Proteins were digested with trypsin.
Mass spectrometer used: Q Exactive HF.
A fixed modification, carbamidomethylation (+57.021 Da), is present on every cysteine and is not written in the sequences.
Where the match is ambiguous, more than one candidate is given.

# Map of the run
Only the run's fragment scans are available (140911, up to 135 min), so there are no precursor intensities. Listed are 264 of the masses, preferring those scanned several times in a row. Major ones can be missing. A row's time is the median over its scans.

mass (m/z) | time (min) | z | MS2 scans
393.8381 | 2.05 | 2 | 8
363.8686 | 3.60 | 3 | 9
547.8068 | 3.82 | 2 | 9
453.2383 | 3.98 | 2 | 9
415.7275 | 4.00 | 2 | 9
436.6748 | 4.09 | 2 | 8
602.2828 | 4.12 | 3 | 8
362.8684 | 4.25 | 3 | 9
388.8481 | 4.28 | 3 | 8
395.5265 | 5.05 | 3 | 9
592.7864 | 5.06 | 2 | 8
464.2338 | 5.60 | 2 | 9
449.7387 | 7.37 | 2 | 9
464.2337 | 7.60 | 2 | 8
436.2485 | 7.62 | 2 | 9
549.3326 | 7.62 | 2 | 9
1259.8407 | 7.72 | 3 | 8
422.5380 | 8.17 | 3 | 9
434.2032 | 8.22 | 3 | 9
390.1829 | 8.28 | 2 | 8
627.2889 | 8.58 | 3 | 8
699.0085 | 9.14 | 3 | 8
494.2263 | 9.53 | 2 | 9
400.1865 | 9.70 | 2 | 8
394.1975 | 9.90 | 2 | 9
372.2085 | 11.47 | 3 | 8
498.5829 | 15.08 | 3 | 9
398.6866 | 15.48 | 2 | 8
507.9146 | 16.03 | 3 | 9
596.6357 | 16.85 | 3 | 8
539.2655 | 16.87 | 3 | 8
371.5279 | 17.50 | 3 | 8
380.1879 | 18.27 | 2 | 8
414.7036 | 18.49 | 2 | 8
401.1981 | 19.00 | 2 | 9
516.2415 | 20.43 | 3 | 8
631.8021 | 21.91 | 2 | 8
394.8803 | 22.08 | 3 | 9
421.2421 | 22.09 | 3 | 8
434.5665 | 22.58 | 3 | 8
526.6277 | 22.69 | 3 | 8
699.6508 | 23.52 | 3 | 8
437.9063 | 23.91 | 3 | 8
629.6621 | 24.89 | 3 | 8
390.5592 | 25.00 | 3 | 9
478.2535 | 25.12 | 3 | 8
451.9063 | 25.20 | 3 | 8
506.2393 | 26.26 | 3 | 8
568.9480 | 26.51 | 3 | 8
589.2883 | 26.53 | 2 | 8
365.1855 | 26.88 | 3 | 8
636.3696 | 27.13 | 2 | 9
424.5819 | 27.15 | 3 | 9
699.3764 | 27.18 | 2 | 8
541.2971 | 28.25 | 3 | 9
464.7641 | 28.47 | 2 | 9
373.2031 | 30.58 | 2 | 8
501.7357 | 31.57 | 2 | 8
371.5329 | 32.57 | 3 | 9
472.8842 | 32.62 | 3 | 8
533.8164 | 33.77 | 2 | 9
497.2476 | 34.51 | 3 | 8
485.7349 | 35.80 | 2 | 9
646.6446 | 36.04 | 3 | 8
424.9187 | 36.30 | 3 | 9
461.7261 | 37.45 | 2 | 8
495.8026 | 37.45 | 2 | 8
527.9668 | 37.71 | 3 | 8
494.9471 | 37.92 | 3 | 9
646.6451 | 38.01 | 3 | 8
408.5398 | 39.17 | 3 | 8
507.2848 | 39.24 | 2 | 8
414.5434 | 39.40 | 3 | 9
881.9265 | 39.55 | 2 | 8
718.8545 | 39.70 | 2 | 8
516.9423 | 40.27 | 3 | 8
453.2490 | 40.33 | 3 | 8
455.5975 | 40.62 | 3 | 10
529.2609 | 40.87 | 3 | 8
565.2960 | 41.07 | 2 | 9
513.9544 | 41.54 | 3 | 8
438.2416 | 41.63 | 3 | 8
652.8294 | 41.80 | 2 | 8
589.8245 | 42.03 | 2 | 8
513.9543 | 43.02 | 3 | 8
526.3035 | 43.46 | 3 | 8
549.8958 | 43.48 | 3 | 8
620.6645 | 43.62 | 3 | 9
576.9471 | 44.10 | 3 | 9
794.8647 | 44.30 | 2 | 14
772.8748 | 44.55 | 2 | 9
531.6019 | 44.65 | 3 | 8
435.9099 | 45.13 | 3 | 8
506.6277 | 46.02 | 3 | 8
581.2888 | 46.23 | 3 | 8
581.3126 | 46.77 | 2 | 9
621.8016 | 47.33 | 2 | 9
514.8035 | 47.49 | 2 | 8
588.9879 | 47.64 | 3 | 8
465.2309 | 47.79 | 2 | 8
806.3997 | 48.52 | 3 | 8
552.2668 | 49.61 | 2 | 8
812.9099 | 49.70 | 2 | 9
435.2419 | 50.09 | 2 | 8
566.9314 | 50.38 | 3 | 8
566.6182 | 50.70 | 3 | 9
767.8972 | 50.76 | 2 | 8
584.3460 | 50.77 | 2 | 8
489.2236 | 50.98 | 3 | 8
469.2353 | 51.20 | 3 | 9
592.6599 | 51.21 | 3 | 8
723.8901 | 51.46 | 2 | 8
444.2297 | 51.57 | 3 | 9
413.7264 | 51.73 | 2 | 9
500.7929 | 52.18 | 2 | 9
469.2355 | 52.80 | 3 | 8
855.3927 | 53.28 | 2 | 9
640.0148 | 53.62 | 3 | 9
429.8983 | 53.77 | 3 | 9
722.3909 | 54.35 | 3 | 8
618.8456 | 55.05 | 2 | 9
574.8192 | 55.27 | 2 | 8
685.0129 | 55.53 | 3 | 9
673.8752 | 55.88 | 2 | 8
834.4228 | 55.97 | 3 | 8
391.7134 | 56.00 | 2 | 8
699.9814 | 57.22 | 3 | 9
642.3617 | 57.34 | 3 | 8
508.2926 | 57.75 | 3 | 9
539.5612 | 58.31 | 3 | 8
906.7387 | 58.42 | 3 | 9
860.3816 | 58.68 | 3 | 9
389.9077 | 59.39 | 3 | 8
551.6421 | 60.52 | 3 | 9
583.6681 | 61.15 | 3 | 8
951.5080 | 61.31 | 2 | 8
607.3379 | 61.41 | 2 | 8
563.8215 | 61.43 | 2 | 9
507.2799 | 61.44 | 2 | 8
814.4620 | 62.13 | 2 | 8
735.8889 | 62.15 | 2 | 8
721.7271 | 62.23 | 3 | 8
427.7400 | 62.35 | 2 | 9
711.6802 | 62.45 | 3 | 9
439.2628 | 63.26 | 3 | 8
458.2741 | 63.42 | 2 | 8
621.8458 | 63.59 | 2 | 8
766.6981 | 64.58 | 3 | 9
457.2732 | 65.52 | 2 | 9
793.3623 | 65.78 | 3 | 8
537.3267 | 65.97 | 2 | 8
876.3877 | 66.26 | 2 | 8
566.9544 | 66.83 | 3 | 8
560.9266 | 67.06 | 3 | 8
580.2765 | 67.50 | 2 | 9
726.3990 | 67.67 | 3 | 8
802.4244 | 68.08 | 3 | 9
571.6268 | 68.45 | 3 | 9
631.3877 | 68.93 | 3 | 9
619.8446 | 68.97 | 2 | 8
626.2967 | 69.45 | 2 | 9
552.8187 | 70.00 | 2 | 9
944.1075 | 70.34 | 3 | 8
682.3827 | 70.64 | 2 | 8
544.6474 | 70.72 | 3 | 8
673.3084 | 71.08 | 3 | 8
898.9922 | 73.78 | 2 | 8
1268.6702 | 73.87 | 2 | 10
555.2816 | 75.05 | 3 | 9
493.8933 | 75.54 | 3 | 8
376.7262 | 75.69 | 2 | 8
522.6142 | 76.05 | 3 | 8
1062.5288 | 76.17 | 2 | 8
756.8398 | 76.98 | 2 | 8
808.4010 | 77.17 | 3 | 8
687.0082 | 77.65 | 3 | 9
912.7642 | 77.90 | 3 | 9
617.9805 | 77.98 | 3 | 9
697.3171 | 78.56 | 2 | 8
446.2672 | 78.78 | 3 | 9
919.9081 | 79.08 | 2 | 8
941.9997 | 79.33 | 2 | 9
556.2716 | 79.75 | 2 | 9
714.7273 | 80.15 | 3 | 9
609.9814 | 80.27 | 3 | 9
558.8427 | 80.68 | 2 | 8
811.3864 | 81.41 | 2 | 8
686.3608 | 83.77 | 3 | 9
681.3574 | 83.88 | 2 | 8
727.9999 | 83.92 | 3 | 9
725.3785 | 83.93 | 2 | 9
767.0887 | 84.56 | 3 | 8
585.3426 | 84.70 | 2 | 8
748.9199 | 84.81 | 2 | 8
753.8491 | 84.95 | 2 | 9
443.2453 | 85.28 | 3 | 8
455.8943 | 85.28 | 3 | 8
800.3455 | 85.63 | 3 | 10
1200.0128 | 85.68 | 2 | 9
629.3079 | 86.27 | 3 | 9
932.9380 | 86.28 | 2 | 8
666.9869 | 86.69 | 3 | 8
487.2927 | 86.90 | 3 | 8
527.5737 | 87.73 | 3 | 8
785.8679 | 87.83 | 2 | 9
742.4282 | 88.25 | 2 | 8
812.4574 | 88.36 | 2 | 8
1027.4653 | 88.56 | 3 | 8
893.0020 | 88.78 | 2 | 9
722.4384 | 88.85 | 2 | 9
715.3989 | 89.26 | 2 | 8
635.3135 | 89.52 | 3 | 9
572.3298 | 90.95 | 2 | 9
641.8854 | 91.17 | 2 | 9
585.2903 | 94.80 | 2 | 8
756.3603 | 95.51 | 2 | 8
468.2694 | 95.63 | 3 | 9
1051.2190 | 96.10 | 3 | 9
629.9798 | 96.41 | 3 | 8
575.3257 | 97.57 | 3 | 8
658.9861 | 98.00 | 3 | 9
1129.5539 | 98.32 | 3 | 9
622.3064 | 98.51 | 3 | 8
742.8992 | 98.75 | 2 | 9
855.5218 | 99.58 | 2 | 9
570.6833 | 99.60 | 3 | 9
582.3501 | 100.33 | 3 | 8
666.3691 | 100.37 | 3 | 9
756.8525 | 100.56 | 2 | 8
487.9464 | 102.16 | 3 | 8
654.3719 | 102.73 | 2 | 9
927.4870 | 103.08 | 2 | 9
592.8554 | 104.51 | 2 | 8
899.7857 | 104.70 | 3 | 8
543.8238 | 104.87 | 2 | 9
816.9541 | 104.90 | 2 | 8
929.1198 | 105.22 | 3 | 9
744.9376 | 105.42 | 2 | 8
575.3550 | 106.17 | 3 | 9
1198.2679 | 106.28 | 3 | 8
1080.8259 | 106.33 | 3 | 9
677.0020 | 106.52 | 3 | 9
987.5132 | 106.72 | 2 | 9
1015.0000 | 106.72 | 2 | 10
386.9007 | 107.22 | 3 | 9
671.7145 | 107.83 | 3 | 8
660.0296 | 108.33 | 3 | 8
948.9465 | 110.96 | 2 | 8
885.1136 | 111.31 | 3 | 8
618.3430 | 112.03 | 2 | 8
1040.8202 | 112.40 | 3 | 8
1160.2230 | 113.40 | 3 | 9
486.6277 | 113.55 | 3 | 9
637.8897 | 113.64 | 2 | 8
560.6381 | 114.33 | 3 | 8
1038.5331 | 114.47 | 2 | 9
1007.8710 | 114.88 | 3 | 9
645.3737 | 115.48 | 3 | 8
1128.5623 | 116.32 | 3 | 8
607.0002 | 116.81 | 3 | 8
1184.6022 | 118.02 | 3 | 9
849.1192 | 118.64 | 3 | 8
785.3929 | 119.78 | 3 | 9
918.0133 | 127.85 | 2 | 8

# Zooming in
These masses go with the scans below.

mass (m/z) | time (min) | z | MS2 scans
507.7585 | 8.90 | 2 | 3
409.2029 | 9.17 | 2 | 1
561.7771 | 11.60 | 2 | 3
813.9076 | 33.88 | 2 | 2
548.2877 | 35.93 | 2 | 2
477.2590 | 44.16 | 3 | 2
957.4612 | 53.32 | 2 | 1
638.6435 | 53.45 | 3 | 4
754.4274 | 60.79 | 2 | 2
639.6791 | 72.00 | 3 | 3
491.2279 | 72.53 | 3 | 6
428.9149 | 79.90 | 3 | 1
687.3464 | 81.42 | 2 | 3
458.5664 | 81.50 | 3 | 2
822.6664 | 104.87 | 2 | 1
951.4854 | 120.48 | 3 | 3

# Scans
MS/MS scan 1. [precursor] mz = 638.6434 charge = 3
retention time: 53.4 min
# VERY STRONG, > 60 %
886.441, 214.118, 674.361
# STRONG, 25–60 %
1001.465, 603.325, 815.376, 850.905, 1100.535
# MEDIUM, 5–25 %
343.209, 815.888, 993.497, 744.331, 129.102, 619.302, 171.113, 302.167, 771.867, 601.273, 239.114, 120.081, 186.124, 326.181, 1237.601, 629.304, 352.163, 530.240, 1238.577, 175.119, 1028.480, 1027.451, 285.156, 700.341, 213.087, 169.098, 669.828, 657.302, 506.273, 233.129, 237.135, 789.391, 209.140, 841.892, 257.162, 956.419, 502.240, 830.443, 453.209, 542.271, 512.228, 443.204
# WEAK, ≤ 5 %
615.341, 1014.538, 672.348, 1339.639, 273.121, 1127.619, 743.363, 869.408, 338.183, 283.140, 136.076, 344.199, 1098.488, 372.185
Candidates, best first:
1) GGVASGFTHVDPDAPYPAR [very strong, 99%]
Peak labels: 120.081 F immonium, 136.076 Y immonium, 169.098 internal AP, 171.113 internal VA, 175.119 y1, 186.124 a3, 209.140 internal HV-CO, 213.087 internal DP, 214.118 b3, 237.135 internal HV, 239.114 internal TH, 257.162 a4, 285.156 b4, 302.167 y5++, 326.181 y3-NH3, 338.183 internal THV, 343.209 y3, 352.163 internal HVD, 372.185 b5, 443.204 internal GFTH, 453.209 internal THVD, 506.273 y4, 603.325 y5, 619.302 y11++, 669.828 y12++, 674.361 y6, 743.363 y13++, 771.867 y14++, 789.391 y7, 815.376 y15++, 841.892 y16-H2O++, 850.905 y16++, 869.408 y8-NH3, 886.441 y8, 1001.465 y9, 1028.480 b11, 1100.535 y10, 1237.601 y11

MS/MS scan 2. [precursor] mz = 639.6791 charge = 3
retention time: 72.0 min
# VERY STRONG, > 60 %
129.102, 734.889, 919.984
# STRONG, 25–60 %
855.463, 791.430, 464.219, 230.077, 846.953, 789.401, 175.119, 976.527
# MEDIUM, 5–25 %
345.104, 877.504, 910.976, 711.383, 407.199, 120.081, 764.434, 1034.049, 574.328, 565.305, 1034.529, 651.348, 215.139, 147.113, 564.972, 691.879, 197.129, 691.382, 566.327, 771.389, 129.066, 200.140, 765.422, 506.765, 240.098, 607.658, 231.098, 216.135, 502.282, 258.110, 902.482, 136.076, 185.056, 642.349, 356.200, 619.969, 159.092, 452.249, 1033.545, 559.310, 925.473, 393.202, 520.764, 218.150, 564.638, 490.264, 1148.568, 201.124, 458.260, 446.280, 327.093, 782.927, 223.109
Candidates, best first:
1) KFLDDGHNILLAQSFAK [very strong, 99%]
Peak labels: 120.081 F immonium, 129.102 y1-H2O, 147.113 y1, 200.140 y2-H2O, 201.124 y2-NH3, 218.150 y2, 407.199 b7++, 452.249 y4, 464.219 b8++, 520.764 b9++, 651.348 y6, 764.434 y7, 877.504 y8

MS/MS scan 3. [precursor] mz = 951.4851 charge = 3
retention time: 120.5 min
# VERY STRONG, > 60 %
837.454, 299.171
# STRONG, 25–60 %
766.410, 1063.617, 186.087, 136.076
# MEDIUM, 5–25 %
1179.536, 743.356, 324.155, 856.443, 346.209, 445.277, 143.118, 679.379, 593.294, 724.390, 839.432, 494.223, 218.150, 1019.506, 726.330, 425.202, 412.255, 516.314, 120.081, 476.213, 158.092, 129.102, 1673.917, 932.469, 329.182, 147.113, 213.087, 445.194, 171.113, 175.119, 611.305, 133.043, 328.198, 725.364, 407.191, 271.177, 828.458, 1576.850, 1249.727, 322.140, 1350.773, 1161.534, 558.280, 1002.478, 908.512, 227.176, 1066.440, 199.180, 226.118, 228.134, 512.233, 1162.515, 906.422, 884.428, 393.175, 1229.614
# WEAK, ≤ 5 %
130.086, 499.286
Candidates, best first:
1) NAILSDEIYCPPETSVLLASYAVQAK [very strong, 99%]
Peak labels: 129.102 y1-H2O, 130.086 y1-NH3, 133.043 C(cam) immonium, 136.076 Y immonium, 143.118 internal AV-CO, 147.113 y1, 158.092 a2, 171.113 internal AV, 186.087 b2, 199.180 internal IL-CO, 218.150 y2, 227.176 internal IL, 228.134 internal VQ, 271.177 a3, 299.171 b3, 322.140 internal ASY, 324.155 internal PPE, 328.198 y3-H2O, 329.182 y3-NH3, 346.209 y3, 393.175 internal ASYA, 412.255 b4, 425.202 internal PPET, 445.194 internal LSDE, 445.277 y4, 499.286 b5, 512.233 internal PPETS, 516.314 y5, 611.305 internal PPETSV, 679.379 y6, 726.330 b7-NH3, 743.356 b7, 766.410 y7, 828.458 y16-H2O++, 837.454 y8, 856.443 b8, 1002.478 b9-NH3, 1019.506 b9, 1063.617 y10, 1161.534 b10-H2O, 1162.515 b10-NH3, 1179.536 b10, 1249.727 y12, 1350.773 y13, 1576.850 y15, 1673.917 y16

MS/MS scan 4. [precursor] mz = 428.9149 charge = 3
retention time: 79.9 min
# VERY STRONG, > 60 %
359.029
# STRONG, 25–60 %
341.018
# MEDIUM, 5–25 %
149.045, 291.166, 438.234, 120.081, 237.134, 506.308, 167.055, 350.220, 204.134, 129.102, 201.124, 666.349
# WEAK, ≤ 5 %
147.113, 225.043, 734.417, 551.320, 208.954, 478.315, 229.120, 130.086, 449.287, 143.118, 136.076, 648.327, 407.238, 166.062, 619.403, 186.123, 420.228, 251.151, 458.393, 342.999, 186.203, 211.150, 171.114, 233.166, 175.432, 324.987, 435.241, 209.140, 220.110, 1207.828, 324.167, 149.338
Candidates, best first:
1) VHLVGIDLFSGK [very strong, 99%]
Peak labels: 120.081 F immonium, 129.102 y1-H2O, 130.086 y1-NH3, 147.113 y1, 186.123 y2-H2O, 204.134 y2, 209.140 a2, 237.134 b2, 291.166 y3, 350.220 b3, 407.238 internal HLVG, 420.228 y4-H2O, 438.234 y4, 449.287 b4, 478.315 a5, 506.308 b5, 551.320 y5, 619.403 b6, 648.327 y6-H2O, 666.349 y6, 734.417 b7

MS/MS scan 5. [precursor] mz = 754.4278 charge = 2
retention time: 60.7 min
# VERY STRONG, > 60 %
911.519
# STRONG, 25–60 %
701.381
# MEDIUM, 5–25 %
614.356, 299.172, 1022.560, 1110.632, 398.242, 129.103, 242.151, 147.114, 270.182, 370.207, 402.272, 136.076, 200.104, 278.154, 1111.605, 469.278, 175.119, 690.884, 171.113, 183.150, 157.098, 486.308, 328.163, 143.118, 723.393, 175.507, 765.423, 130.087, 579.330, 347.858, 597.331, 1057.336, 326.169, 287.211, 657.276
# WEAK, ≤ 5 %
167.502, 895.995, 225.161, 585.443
Candidates, best first:
1) VGLQAQPISPDLAAK [very strong, 99%]
Peak labels: 129.103 a2, 130.087 y1-NH3, 143.118 internal GL-CO, 147.114 y1, 157.098 b2, 171.113 internal GL, 200.104 internal QA, 242.151 internal LQ, 270.182 b3, 299.172 internal GLQ, 328.163 internal QAQ, 370.207 internal GLQA, 398.242 b4, 402.272 y4, 469.278 b5, 579.330 b6-H2O, 597.331 b6, 614.356 y6, 701.381 y7, 911.519 y9, 1022.560 y10-NH3, 1110.632 y11

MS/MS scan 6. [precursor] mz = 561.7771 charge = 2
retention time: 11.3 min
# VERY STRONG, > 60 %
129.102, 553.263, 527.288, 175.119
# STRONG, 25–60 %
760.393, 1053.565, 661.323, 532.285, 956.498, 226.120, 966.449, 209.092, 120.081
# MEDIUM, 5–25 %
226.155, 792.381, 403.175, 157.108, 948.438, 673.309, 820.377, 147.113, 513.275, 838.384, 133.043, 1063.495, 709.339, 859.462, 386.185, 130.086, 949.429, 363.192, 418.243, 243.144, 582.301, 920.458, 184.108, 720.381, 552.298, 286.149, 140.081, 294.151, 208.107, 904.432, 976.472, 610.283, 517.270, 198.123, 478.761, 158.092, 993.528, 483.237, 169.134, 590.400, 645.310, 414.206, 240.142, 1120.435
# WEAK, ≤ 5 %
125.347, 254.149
Candidates, best first:
1) RQEVCFQR [very strong, 99%]
Peak labels: 120.081 F immonium, 133.043 C(cam) immonium, 157.108 y1-H2O, 158.092 y1-NH3, 175.119 y1, 286.149 y2-NH3, 414.206 b3, 513.275 b4, 553.263 precursor-NH3++, 610.283 y4, 645.310 a5, 673.309 b5, 709.339 y5, 792.381 a6, 820.377 b6, 838.384 y6, 948.438 b7, 949.429 y7-NH3, 966.449 y7

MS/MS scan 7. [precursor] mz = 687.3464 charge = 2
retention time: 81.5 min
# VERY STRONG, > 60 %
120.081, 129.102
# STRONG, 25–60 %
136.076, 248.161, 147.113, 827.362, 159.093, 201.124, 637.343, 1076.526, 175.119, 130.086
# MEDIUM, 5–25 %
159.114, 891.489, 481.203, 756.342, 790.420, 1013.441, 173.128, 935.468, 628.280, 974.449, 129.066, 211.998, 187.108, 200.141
Candidates, best first:
1) DLDHFQAWLTK [very strong, 99%]
Peak labels: 120.081 F immonium, 129.102 y1-H2O, 130.086 y1-NH3, 147.113 y1, 159.093 W immonium, 201.124 a2, 248.161 y2, 481.203 b4, 628.280 b5, 756.342 b6, 827.362 b7, 1013.441 b8

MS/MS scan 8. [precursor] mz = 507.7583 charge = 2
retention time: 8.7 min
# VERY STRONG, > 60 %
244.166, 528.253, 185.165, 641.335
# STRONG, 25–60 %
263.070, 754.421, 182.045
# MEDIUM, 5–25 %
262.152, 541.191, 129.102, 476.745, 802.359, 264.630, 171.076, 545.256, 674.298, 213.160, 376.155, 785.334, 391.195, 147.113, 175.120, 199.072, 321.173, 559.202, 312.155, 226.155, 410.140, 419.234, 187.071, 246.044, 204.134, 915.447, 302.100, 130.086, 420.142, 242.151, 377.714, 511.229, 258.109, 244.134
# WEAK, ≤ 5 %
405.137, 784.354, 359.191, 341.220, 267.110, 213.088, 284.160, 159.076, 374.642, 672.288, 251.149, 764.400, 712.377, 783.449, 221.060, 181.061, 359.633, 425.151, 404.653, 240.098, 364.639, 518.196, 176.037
Candidates, best first:
1) VLQEGEDPK [very strong, 99%]
Peak labels: 129.102 y1-H2O, 130.086 y1-NH3, 147.113 y1, 185.165 a2, 213.160 b2, 226.155 y2-H2O, 244.166 y2, 302.100 internal GED, 341.220 b3, 359.191 y3, 545.256 y5, 674.298 y6, 784.354 y7-H2O, 785.334 y7-NH3, 802.359 y7, 915.447 y8
Looks chimeric with: DM(ox)IIHESR, 2+, precursor 508.74. Ions: 175.120 y1, 262.152 y2, 263.070 b2, 376.155 b3, 391.195 y3, 528.253 y4, 641.335 y5, 754.421 y6

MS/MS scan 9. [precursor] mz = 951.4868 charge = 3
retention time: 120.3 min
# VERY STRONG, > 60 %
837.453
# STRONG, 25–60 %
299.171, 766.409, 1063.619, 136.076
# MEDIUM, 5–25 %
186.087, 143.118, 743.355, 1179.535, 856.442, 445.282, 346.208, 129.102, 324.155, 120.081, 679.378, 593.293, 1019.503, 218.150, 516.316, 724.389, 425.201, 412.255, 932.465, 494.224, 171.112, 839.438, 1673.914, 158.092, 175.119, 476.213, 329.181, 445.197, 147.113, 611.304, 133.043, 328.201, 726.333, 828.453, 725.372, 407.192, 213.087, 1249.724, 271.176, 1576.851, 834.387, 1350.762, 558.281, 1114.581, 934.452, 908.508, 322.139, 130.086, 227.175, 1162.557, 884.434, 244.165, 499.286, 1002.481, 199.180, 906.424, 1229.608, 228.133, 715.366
Same precursor as scan 3 and at about the same time. The peaks in common include scan 3's y6, y7, y8, y10, y12, y13, y15 and y16.
Candidates, best first:
1) NAILSDEIYCPPETSVLLASYAVQAK [very strong, 99%]
Peak labels: 129.102 y1-H2O, 130.086 y1-NH3, 133.043 C(cam) immonium, 136.076 Y immonium, 143.118 internal AV-CO, 147.113 y1, 158.092 a2, 171.112 internal AV, 186.087 b2, 199.180 internal IL-CO, 218.150 y2, 227.175 internal IL, 228.133 internal VQ, 271.176 a3, 299.171 b3, 322.139 internal ASY, 324.155 internal PPE, 329.181 y3-NH3, 346.208 y3, 412.255 b4, 425.201 internal PPET, 445.282 y4, 499.286 b5, 516.316 y5, 611.304 internal PPETSV, 679.378 y6, 715.366 a7, 726.333 b7-NH3, 743.355 b7, 766.409 y7, 828.453 y16-H2O++, 837.453 y8, 856.442 b8, 1002.481 b9-NH3, 1019.503 b9, 1063.619 y10, 1179.535 b10, 1249.724 y12, 1350.762 y13, 1576.851 y15, 1673.914 y16

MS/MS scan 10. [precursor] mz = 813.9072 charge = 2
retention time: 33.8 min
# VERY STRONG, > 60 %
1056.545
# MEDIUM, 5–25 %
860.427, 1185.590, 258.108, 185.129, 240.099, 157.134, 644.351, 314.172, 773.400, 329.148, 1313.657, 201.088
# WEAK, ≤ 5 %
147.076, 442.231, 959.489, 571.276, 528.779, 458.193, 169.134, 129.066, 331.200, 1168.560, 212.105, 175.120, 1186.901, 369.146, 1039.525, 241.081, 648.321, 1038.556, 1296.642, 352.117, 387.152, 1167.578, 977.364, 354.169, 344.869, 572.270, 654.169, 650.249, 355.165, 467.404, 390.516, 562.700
Candidates, best first:
1) LAEQEPVSENANGLR [very strong, 99%]
Peak labels: 157.134 a2, 175.120 y1, 185.129 b2, 201.088 internal AE, 240.099 internal EQ-H2O, 258.108 internal EQ, 314.172 b3, 329.148 internal AEQ, 355.165 internal QEP, 387.152 internal EQE, 442.231 b4, 458.193 internal AEQE, 528.779 y10++, 571.276 b5, 644.351 y6, 648.321 y12-H2O++, 773.400 y7, 860.427 y8, 959.489 y9, 1039.525 y10-NH3, 1056.545 y10, 1167.578 y11-H2O, 1168.560 b11, 1185.590 y11, 1313.657 y12

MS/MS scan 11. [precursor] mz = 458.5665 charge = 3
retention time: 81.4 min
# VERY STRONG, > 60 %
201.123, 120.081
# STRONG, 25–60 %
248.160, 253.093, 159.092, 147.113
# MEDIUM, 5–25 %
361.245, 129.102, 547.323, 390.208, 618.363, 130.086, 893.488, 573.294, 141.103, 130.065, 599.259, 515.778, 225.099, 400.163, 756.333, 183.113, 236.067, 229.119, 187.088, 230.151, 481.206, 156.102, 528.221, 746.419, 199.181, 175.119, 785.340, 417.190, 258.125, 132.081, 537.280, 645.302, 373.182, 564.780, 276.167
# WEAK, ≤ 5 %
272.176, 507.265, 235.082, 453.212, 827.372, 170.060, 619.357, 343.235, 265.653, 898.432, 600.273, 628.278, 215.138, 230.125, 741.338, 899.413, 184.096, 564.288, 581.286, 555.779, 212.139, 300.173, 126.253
Same neutral mass as scan 7, in a different charge state and at about the same time. Shared peaks include that scan's b4, b5, b6, b7, y1 and y2.
Candidates, best first:
1) DLDHFQAWLTK [very strong, 99%]
Peak labels: 120.081 F immonium, 129.102 y1-H2O, 130.086 y1-NH3, 147.113 y1, 159.092 W immonium, 201.123 a2, 215.138 internal LT, 225.099 internal DH-CO, 229.119 b2, 230.151 y2-H2O, 248.160 y2, 253.093 internal DH, 258.125 internal AW, 265.653 y4-NH3++, 272.176 internal WL-CO, 300.173 internal WL, 343.235 y3-H2O, 361.245 y3, 400.163 internal DHF, 453.212 a4, 481.206 b4, 507.265 y8-NH3++, 515.778 y8++, 528.221 internal DHFQ, 547.323 y4, 564.288 y9-H2O++, 564.780 y9-NH3++, 573.294 y9++, 618.363 y5, 628.278 b5, 746.419 y6, 756.333 b6, 827.372 b7, 893.488 y7

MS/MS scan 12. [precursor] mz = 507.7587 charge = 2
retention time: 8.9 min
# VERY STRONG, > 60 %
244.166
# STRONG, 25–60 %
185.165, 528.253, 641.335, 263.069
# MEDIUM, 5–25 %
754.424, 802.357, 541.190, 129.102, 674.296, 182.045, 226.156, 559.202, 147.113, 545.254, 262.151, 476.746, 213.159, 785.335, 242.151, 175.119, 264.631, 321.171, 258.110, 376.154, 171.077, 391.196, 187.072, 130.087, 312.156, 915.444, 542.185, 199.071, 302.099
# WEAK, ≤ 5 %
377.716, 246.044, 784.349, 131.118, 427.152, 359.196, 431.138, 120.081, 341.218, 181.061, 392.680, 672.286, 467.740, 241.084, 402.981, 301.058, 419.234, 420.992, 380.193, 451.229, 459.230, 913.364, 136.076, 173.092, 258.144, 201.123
The same precursor as scan 8 and at about the same time. Recurring here: that scan's b3, y1, y2, y3, y5, y6, y7 and y8.
Candidates, best first:
1) VLQEGEDPK [very strong, 99%]
Peak labels: 129.102 y1-H2O, 130.087 y1-NH3, 147.113 y1, 185.165 a2, 187.072 internal EG, 213.159 b2, 226.156 y2-H2O, 242.151 internal LQ, 244.166 y2, 258.110 internal QE, 302.099 internal GED, 341.218 b3, 359.196 y3, 392.680 y7-H2O++, 431.138 internal EGED, 545.254 y5, 674.296 y6, 784.349 y7-H2O, 785.335 y7-NH3, 802.357 y7, 915.444 y8
Looks chimeric with: DM(ox)IIHESR, 2+, precursor 508.74. Ions: 175.119 y1, 262.151 y2, 263.069 b2, 376.154 b3, 391.196 y3, 528.253 y4, 641.335 y5, 754.424 y6

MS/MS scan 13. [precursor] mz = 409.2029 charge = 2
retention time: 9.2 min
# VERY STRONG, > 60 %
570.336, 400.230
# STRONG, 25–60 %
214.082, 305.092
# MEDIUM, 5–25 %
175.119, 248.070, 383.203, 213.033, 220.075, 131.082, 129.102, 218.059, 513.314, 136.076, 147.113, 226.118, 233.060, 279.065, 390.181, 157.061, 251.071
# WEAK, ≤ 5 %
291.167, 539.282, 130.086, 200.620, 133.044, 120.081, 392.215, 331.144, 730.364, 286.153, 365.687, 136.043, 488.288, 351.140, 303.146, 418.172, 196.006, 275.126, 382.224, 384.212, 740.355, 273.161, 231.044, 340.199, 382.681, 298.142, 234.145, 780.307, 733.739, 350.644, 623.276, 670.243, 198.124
Candidates, best first:
1) SCGIPNR(me) [moderate, 70%]
Peak labels: 133.044 C(cam) immonium, 218.059 internal CG, 220.075 a2, 248.070 b2, 286.153 y2-NH3, 305.092 b3, 331.144 internal CGI, 365.687 y6++, 383.203 y3-NH3, 390.181 a4, 400.230 y3, 418.172 b4, 513.314 y4, 570.336 y5, 730.364 y6

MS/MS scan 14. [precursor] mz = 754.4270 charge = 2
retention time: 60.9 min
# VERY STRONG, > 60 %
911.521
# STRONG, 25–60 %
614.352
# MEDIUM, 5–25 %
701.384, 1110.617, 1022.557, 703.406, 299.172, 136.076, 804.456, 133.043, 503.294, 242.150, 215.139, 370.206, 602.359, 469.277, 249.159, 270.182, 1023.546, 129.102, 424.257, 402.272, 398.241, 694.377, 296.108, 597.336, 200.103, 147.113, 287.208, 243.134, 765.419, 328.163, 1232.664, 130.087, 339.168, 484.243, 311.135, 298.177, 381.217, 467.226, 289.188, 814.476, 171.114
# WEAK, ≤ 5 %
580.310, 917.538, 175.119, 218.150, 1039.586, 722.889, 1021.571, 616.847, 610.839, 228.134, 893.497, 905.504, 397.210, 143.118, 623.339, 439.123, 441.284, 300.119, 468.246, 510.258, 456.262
Same precursor as scan 5 and at about the same time. Shared peaks include scan 5's b5, b6, y1, y4, y6, y7, y9 and y11.
Candidates, best first:
1) VGLQAQPISPDLAAK [very strong, 99%]
Peak labels: 129.102 a2, 130.087 y1-NH3, 143.118 internal GL-CO, 147.113 y1, 171.114 internal GL, 200.103 internal QA, 218.150 y2, 242.150 internal LQ, 270.182 b3, 289.188 y3, 298.177 internal PIS, 299.172 internal GLQ, 300.119 internal SPD, 328.163 internal QAQ, 381.217 b4-NH3, 397.210 internal PDLA, 398.241 b4, 402.272 y4, 441.284 a5, 456.262 y9++, 468.246 internal PDLAA, 469.277 b5, 510.258 internal PISPD, 580.310 b6-NH3, 597.336 b6, 610.839 y12-H2O++, 614.352 y6, 623.339 internal PISPDL, 701.384 y7, 814.476 y8, 911.521 y9, 1021.571 y10-H2O, 1022.557 y10-NH3, 1039.586 y10, 1110.617 y11

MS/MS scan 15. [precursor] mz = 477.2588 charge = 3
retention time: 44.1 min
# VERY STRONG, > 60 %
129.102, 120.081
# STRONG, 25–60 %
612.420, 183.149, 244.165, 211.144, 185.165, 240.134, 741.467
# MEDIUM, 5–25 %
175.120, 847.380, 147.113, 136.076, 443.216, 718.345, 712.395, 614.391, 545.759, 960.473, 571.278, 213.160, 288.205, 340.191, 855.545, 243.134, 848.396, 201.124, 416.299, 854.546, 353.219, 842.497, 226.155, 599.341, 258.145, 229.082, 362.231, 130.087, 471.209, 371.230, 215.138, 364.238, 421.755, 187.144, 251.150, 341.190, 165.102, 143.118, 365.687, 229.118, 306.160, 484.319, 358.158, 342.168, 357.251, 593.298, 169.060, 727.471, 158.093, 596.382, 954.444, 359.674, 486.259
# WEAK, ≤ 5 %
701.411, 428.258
Candidates, best first:
1) EKLVIEFQHMR [very strong, 98%]
Peak labels: 120.081 F immonium, 158.093 y1-NH3, 175.120 y1, 240.134 b2-H2O, 258.145 b2, 306.160 y2, 353.219 b3-H2O, 359.674 y5++, 371.230 b3, 443.216 y3, 571.278 y4, 718.345 y5, 847.380 y6, 960.473 y7

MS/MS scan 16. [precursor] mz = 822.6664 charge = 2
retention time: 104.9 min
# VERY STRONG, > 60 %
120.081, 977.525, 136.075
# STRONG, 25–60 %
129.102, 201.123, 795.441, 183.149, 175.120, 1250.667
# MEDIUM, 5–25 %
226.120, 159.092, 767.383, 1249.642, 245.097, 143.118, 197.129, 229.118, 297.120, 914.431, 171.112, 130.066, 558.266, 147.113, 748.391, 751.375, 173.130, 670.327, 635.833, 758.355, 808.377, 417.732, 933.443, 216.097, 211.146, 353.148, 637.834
Candidates, best first: unknown

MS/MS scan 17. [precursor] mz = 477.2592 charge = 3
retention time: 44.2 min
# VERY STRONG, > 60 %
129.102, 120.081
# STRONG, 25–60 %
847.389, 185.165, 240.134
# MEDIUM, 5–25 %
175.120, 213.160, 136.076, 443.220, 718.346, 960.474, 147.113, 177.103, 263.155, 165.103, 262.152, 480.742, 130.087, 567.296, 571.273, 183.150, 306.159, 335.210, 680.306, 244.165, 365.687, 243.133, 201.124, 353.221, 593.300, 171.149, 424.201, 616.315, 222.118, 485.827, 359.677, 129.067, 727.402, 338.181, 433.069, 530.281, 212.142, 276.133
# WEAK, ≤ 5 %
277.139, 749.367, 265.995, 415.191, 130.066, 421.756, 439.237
The same precursor as scan 15 and at about the same time. Shared peaks include scan 15's y1, y2, y3, y4, y5, y5++, y6 and y7.
Candidates, best first:
1) EKLVIEFQHMR [very strong, 99%]
Peak labels: 120.081 F immonium, 175.120 y1, 240.134 b2-H2O, 306.159 y2, 353.221 b3-H2O, 359.677 y5++, 415.191 y6-H2O++, 424.201 y6++, 443.220 y3, 480.742 y7++, 530.281 y8++, 571.273 y4, 718.346 y5, 847.389 y6, 960.474 y7

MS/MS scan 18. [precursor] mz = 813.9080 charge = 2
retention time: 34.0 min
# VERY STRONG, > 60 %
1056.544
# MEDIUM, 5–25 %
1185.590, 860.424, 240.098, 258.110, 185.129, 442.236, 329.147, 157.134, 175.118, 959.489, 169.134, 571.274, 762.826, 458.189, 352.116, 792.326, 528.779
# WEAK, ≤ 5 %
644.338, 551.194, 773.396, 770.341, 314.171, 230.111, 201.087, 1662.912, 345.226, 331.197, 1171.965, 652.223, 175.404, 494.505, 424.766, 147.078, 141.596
The same precursor as scan 10 and at about the same time. Shared peaks include scan 10's y1, y6, y7, y8, y9, y10, y10++ and y11.
Candidates, best first:
1) LAEQEPVSENANGLR [very strong, 99%]
Peak labels: 157.134 a2, 175.118 y1, 185.129 b2, 201.087 internal AE, 240.098 internal EQ-H2O, 258.110 internal EQ, 314.171 b3, 329.147 internal AEQ, 345.226 y3, 442.236 b4, 458.189 internal AEQE, 528.779 y10++, 571.274 b5, 644.338 y6, 773.396 y7, 860.424 y8, 959.489 y9, 1056.544 y10, 1185.590 y11

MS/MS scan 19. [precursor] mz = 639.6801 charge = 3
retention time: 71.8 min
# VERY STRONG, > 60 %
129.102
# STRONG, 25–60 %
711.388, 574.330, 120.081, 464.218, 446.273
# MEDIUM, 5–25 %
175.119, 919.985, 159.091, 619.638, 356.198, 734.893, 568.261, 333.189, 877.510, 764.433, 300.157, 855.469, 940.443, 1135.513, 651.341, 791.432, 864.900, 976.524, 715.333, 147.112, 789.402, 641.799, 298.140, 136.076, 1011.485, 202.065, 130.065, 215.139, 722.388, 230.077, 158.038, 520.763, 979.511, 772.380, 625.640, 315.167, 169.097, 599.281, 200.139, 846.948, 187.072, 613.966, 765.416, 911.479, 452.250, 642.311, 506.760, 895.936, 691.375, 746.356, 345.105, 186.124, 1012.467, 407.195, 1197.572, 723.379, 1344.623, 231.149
Same precursor as scan 2 and at about the same time. Recurring here: scan 2's b7++, b8++, b9++, y1, y4, y6, y7 and y8.
Candidates, best first:
1) KFLDDGHNILLAQSFAK [strong, 90%]
Peak labels: 120.081 F immonium, 129.102 y1-H2O, 147.112 y1, 186.124 b3-H2O++, 200.139 y2-H2O, 407.195 b7++, 452.250 y4, 464.218 b8++, 520.763 b9++, 651.341 y6, 764.433 y7, 877.510 y8

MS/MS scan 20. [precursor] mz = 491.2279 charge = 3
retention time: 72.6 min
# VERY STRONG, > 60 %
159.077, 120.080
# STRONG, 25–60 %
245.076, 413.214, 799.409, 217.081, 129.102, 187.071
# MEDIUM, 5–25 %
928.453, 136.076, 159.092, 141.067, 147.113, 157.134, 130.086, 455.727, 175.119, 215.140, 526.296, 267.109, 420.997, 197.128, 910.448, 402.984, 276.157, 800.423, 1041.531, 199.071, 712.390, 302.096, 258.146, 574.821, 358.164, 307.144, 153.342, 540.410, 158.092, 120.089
Candidates, best first:
1) DADELESWIHEK [very strong, 99%]
Peak labels: 129.102 y1-H2O, 130.086 y1-NH3, 147.113 y1, 159.077 a2, 159.092 W immonium, 187.071 b2, 199.071 internal ES-H2O, 217.081 internal ES, 245.076 internal DE, 258.146 y2-H2O, 267.109 internal HE, 276.157 y2, 302.096 b3, 413.214 y3, 455.727 y7-H2O++, 526.296 y4, 712.390 y5, 799.409 y6, 910.448 y7-H2O, 928.453 y7, 1041.531 y8

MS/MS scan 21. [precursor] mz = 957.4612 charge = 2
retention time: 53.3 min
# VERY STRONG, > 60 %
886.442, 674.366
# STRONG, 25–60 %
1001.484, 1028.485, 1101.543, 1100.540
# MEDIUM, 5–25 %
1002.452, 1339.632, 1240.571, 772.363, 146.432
The same neutral mass as scan 1, in a different charge state and at about the same time. The peaks in common include scan 1's b11, y6, y8, y9 and y10.
Candidates, best first:
1) GGVASGFTHVDPDAPYPAR [weak, 60%]
Peak labels: 674.366 y6, 772.363 y7-NH3, 886.442 y8, 1001.484 y9, 1028.485 b11, 1100.540 y10, 1101.543 y10 isotope, 1240.571 b13

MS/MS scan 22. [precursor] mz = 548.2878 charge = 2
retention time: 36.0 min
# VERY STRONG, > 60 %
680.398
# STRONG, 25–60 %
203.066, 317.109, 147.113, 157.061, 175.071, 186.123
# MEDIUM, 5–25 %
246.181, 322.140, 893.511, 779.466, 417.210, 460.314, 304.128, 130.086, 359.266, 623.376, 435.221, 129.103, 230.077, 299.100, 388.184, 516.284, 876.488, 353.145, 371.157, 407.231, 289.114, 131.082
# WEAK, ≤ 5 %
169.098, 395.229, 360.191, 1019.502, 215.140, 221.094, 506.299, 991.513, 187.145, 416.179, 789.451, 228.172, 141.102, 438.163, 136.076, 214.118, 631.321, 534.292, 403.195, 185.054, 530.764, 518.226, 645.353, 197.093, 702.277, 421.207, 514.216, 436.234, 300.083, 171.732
Candidates, best first:
1) SDNVKLYEK [very strong, 98%]
Peak labels: 129.103 y1-H2O, 130.086 y1-NH3, 136.076 Y immonium, 147.113 y1, 175.071 a2, 185.054 b2-H2O, 186.123 internal NV-CO, 203.066 b2, 214.118 internal NV, 228.172 internal VK, 230.077 internal DN, 289.114 a3, 299.100 b3-H2O, 300.083 b3-NH3, 317.109 b3, 388.184 a4, 416.179 b4, 421.207 y3-H2O, 534.292 y4-H2O, 680.398 y5, 779.466 y6, 876.488 y7-NH3, 893.511 y7, 991.513 y8-NH3

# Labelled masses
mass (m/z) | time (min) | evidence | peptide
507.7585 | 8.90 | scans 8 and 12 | VLQEGEDPK
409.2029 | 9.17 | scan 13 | SCGIPNR(me) (uncertain)
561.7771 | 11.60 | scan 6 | RQEVCFQR
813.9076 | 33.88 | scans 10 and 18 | LAEQEPVSENANGLR
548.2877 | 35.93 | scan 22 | SDNVKLYEK
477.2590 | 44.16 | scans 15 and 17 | EKLVIEFQHMR
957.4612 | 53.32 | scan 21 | GGVASGFTHVDPDAPYPAR (uncertain)
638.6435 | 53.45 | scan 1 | GGVASGFTHVDPDAPYPAR
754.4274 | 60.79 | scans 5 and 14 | VGLQAQPISPDLAAK
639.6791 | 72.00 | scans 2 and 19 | KFLDDGHNILLAQSFAK
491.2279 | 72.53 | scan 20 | DADELESWIHEK
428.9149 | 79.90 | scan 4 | VHLVGIDLFSGK
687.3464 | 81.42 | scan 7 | DLDHFQAWLTK
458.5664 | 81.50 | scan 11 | DLDHFQAWLTK
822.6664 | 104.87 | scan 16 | unassigned
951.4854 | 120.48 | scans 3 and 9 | NAILSDEIYCPPETSVLLASYAVQAK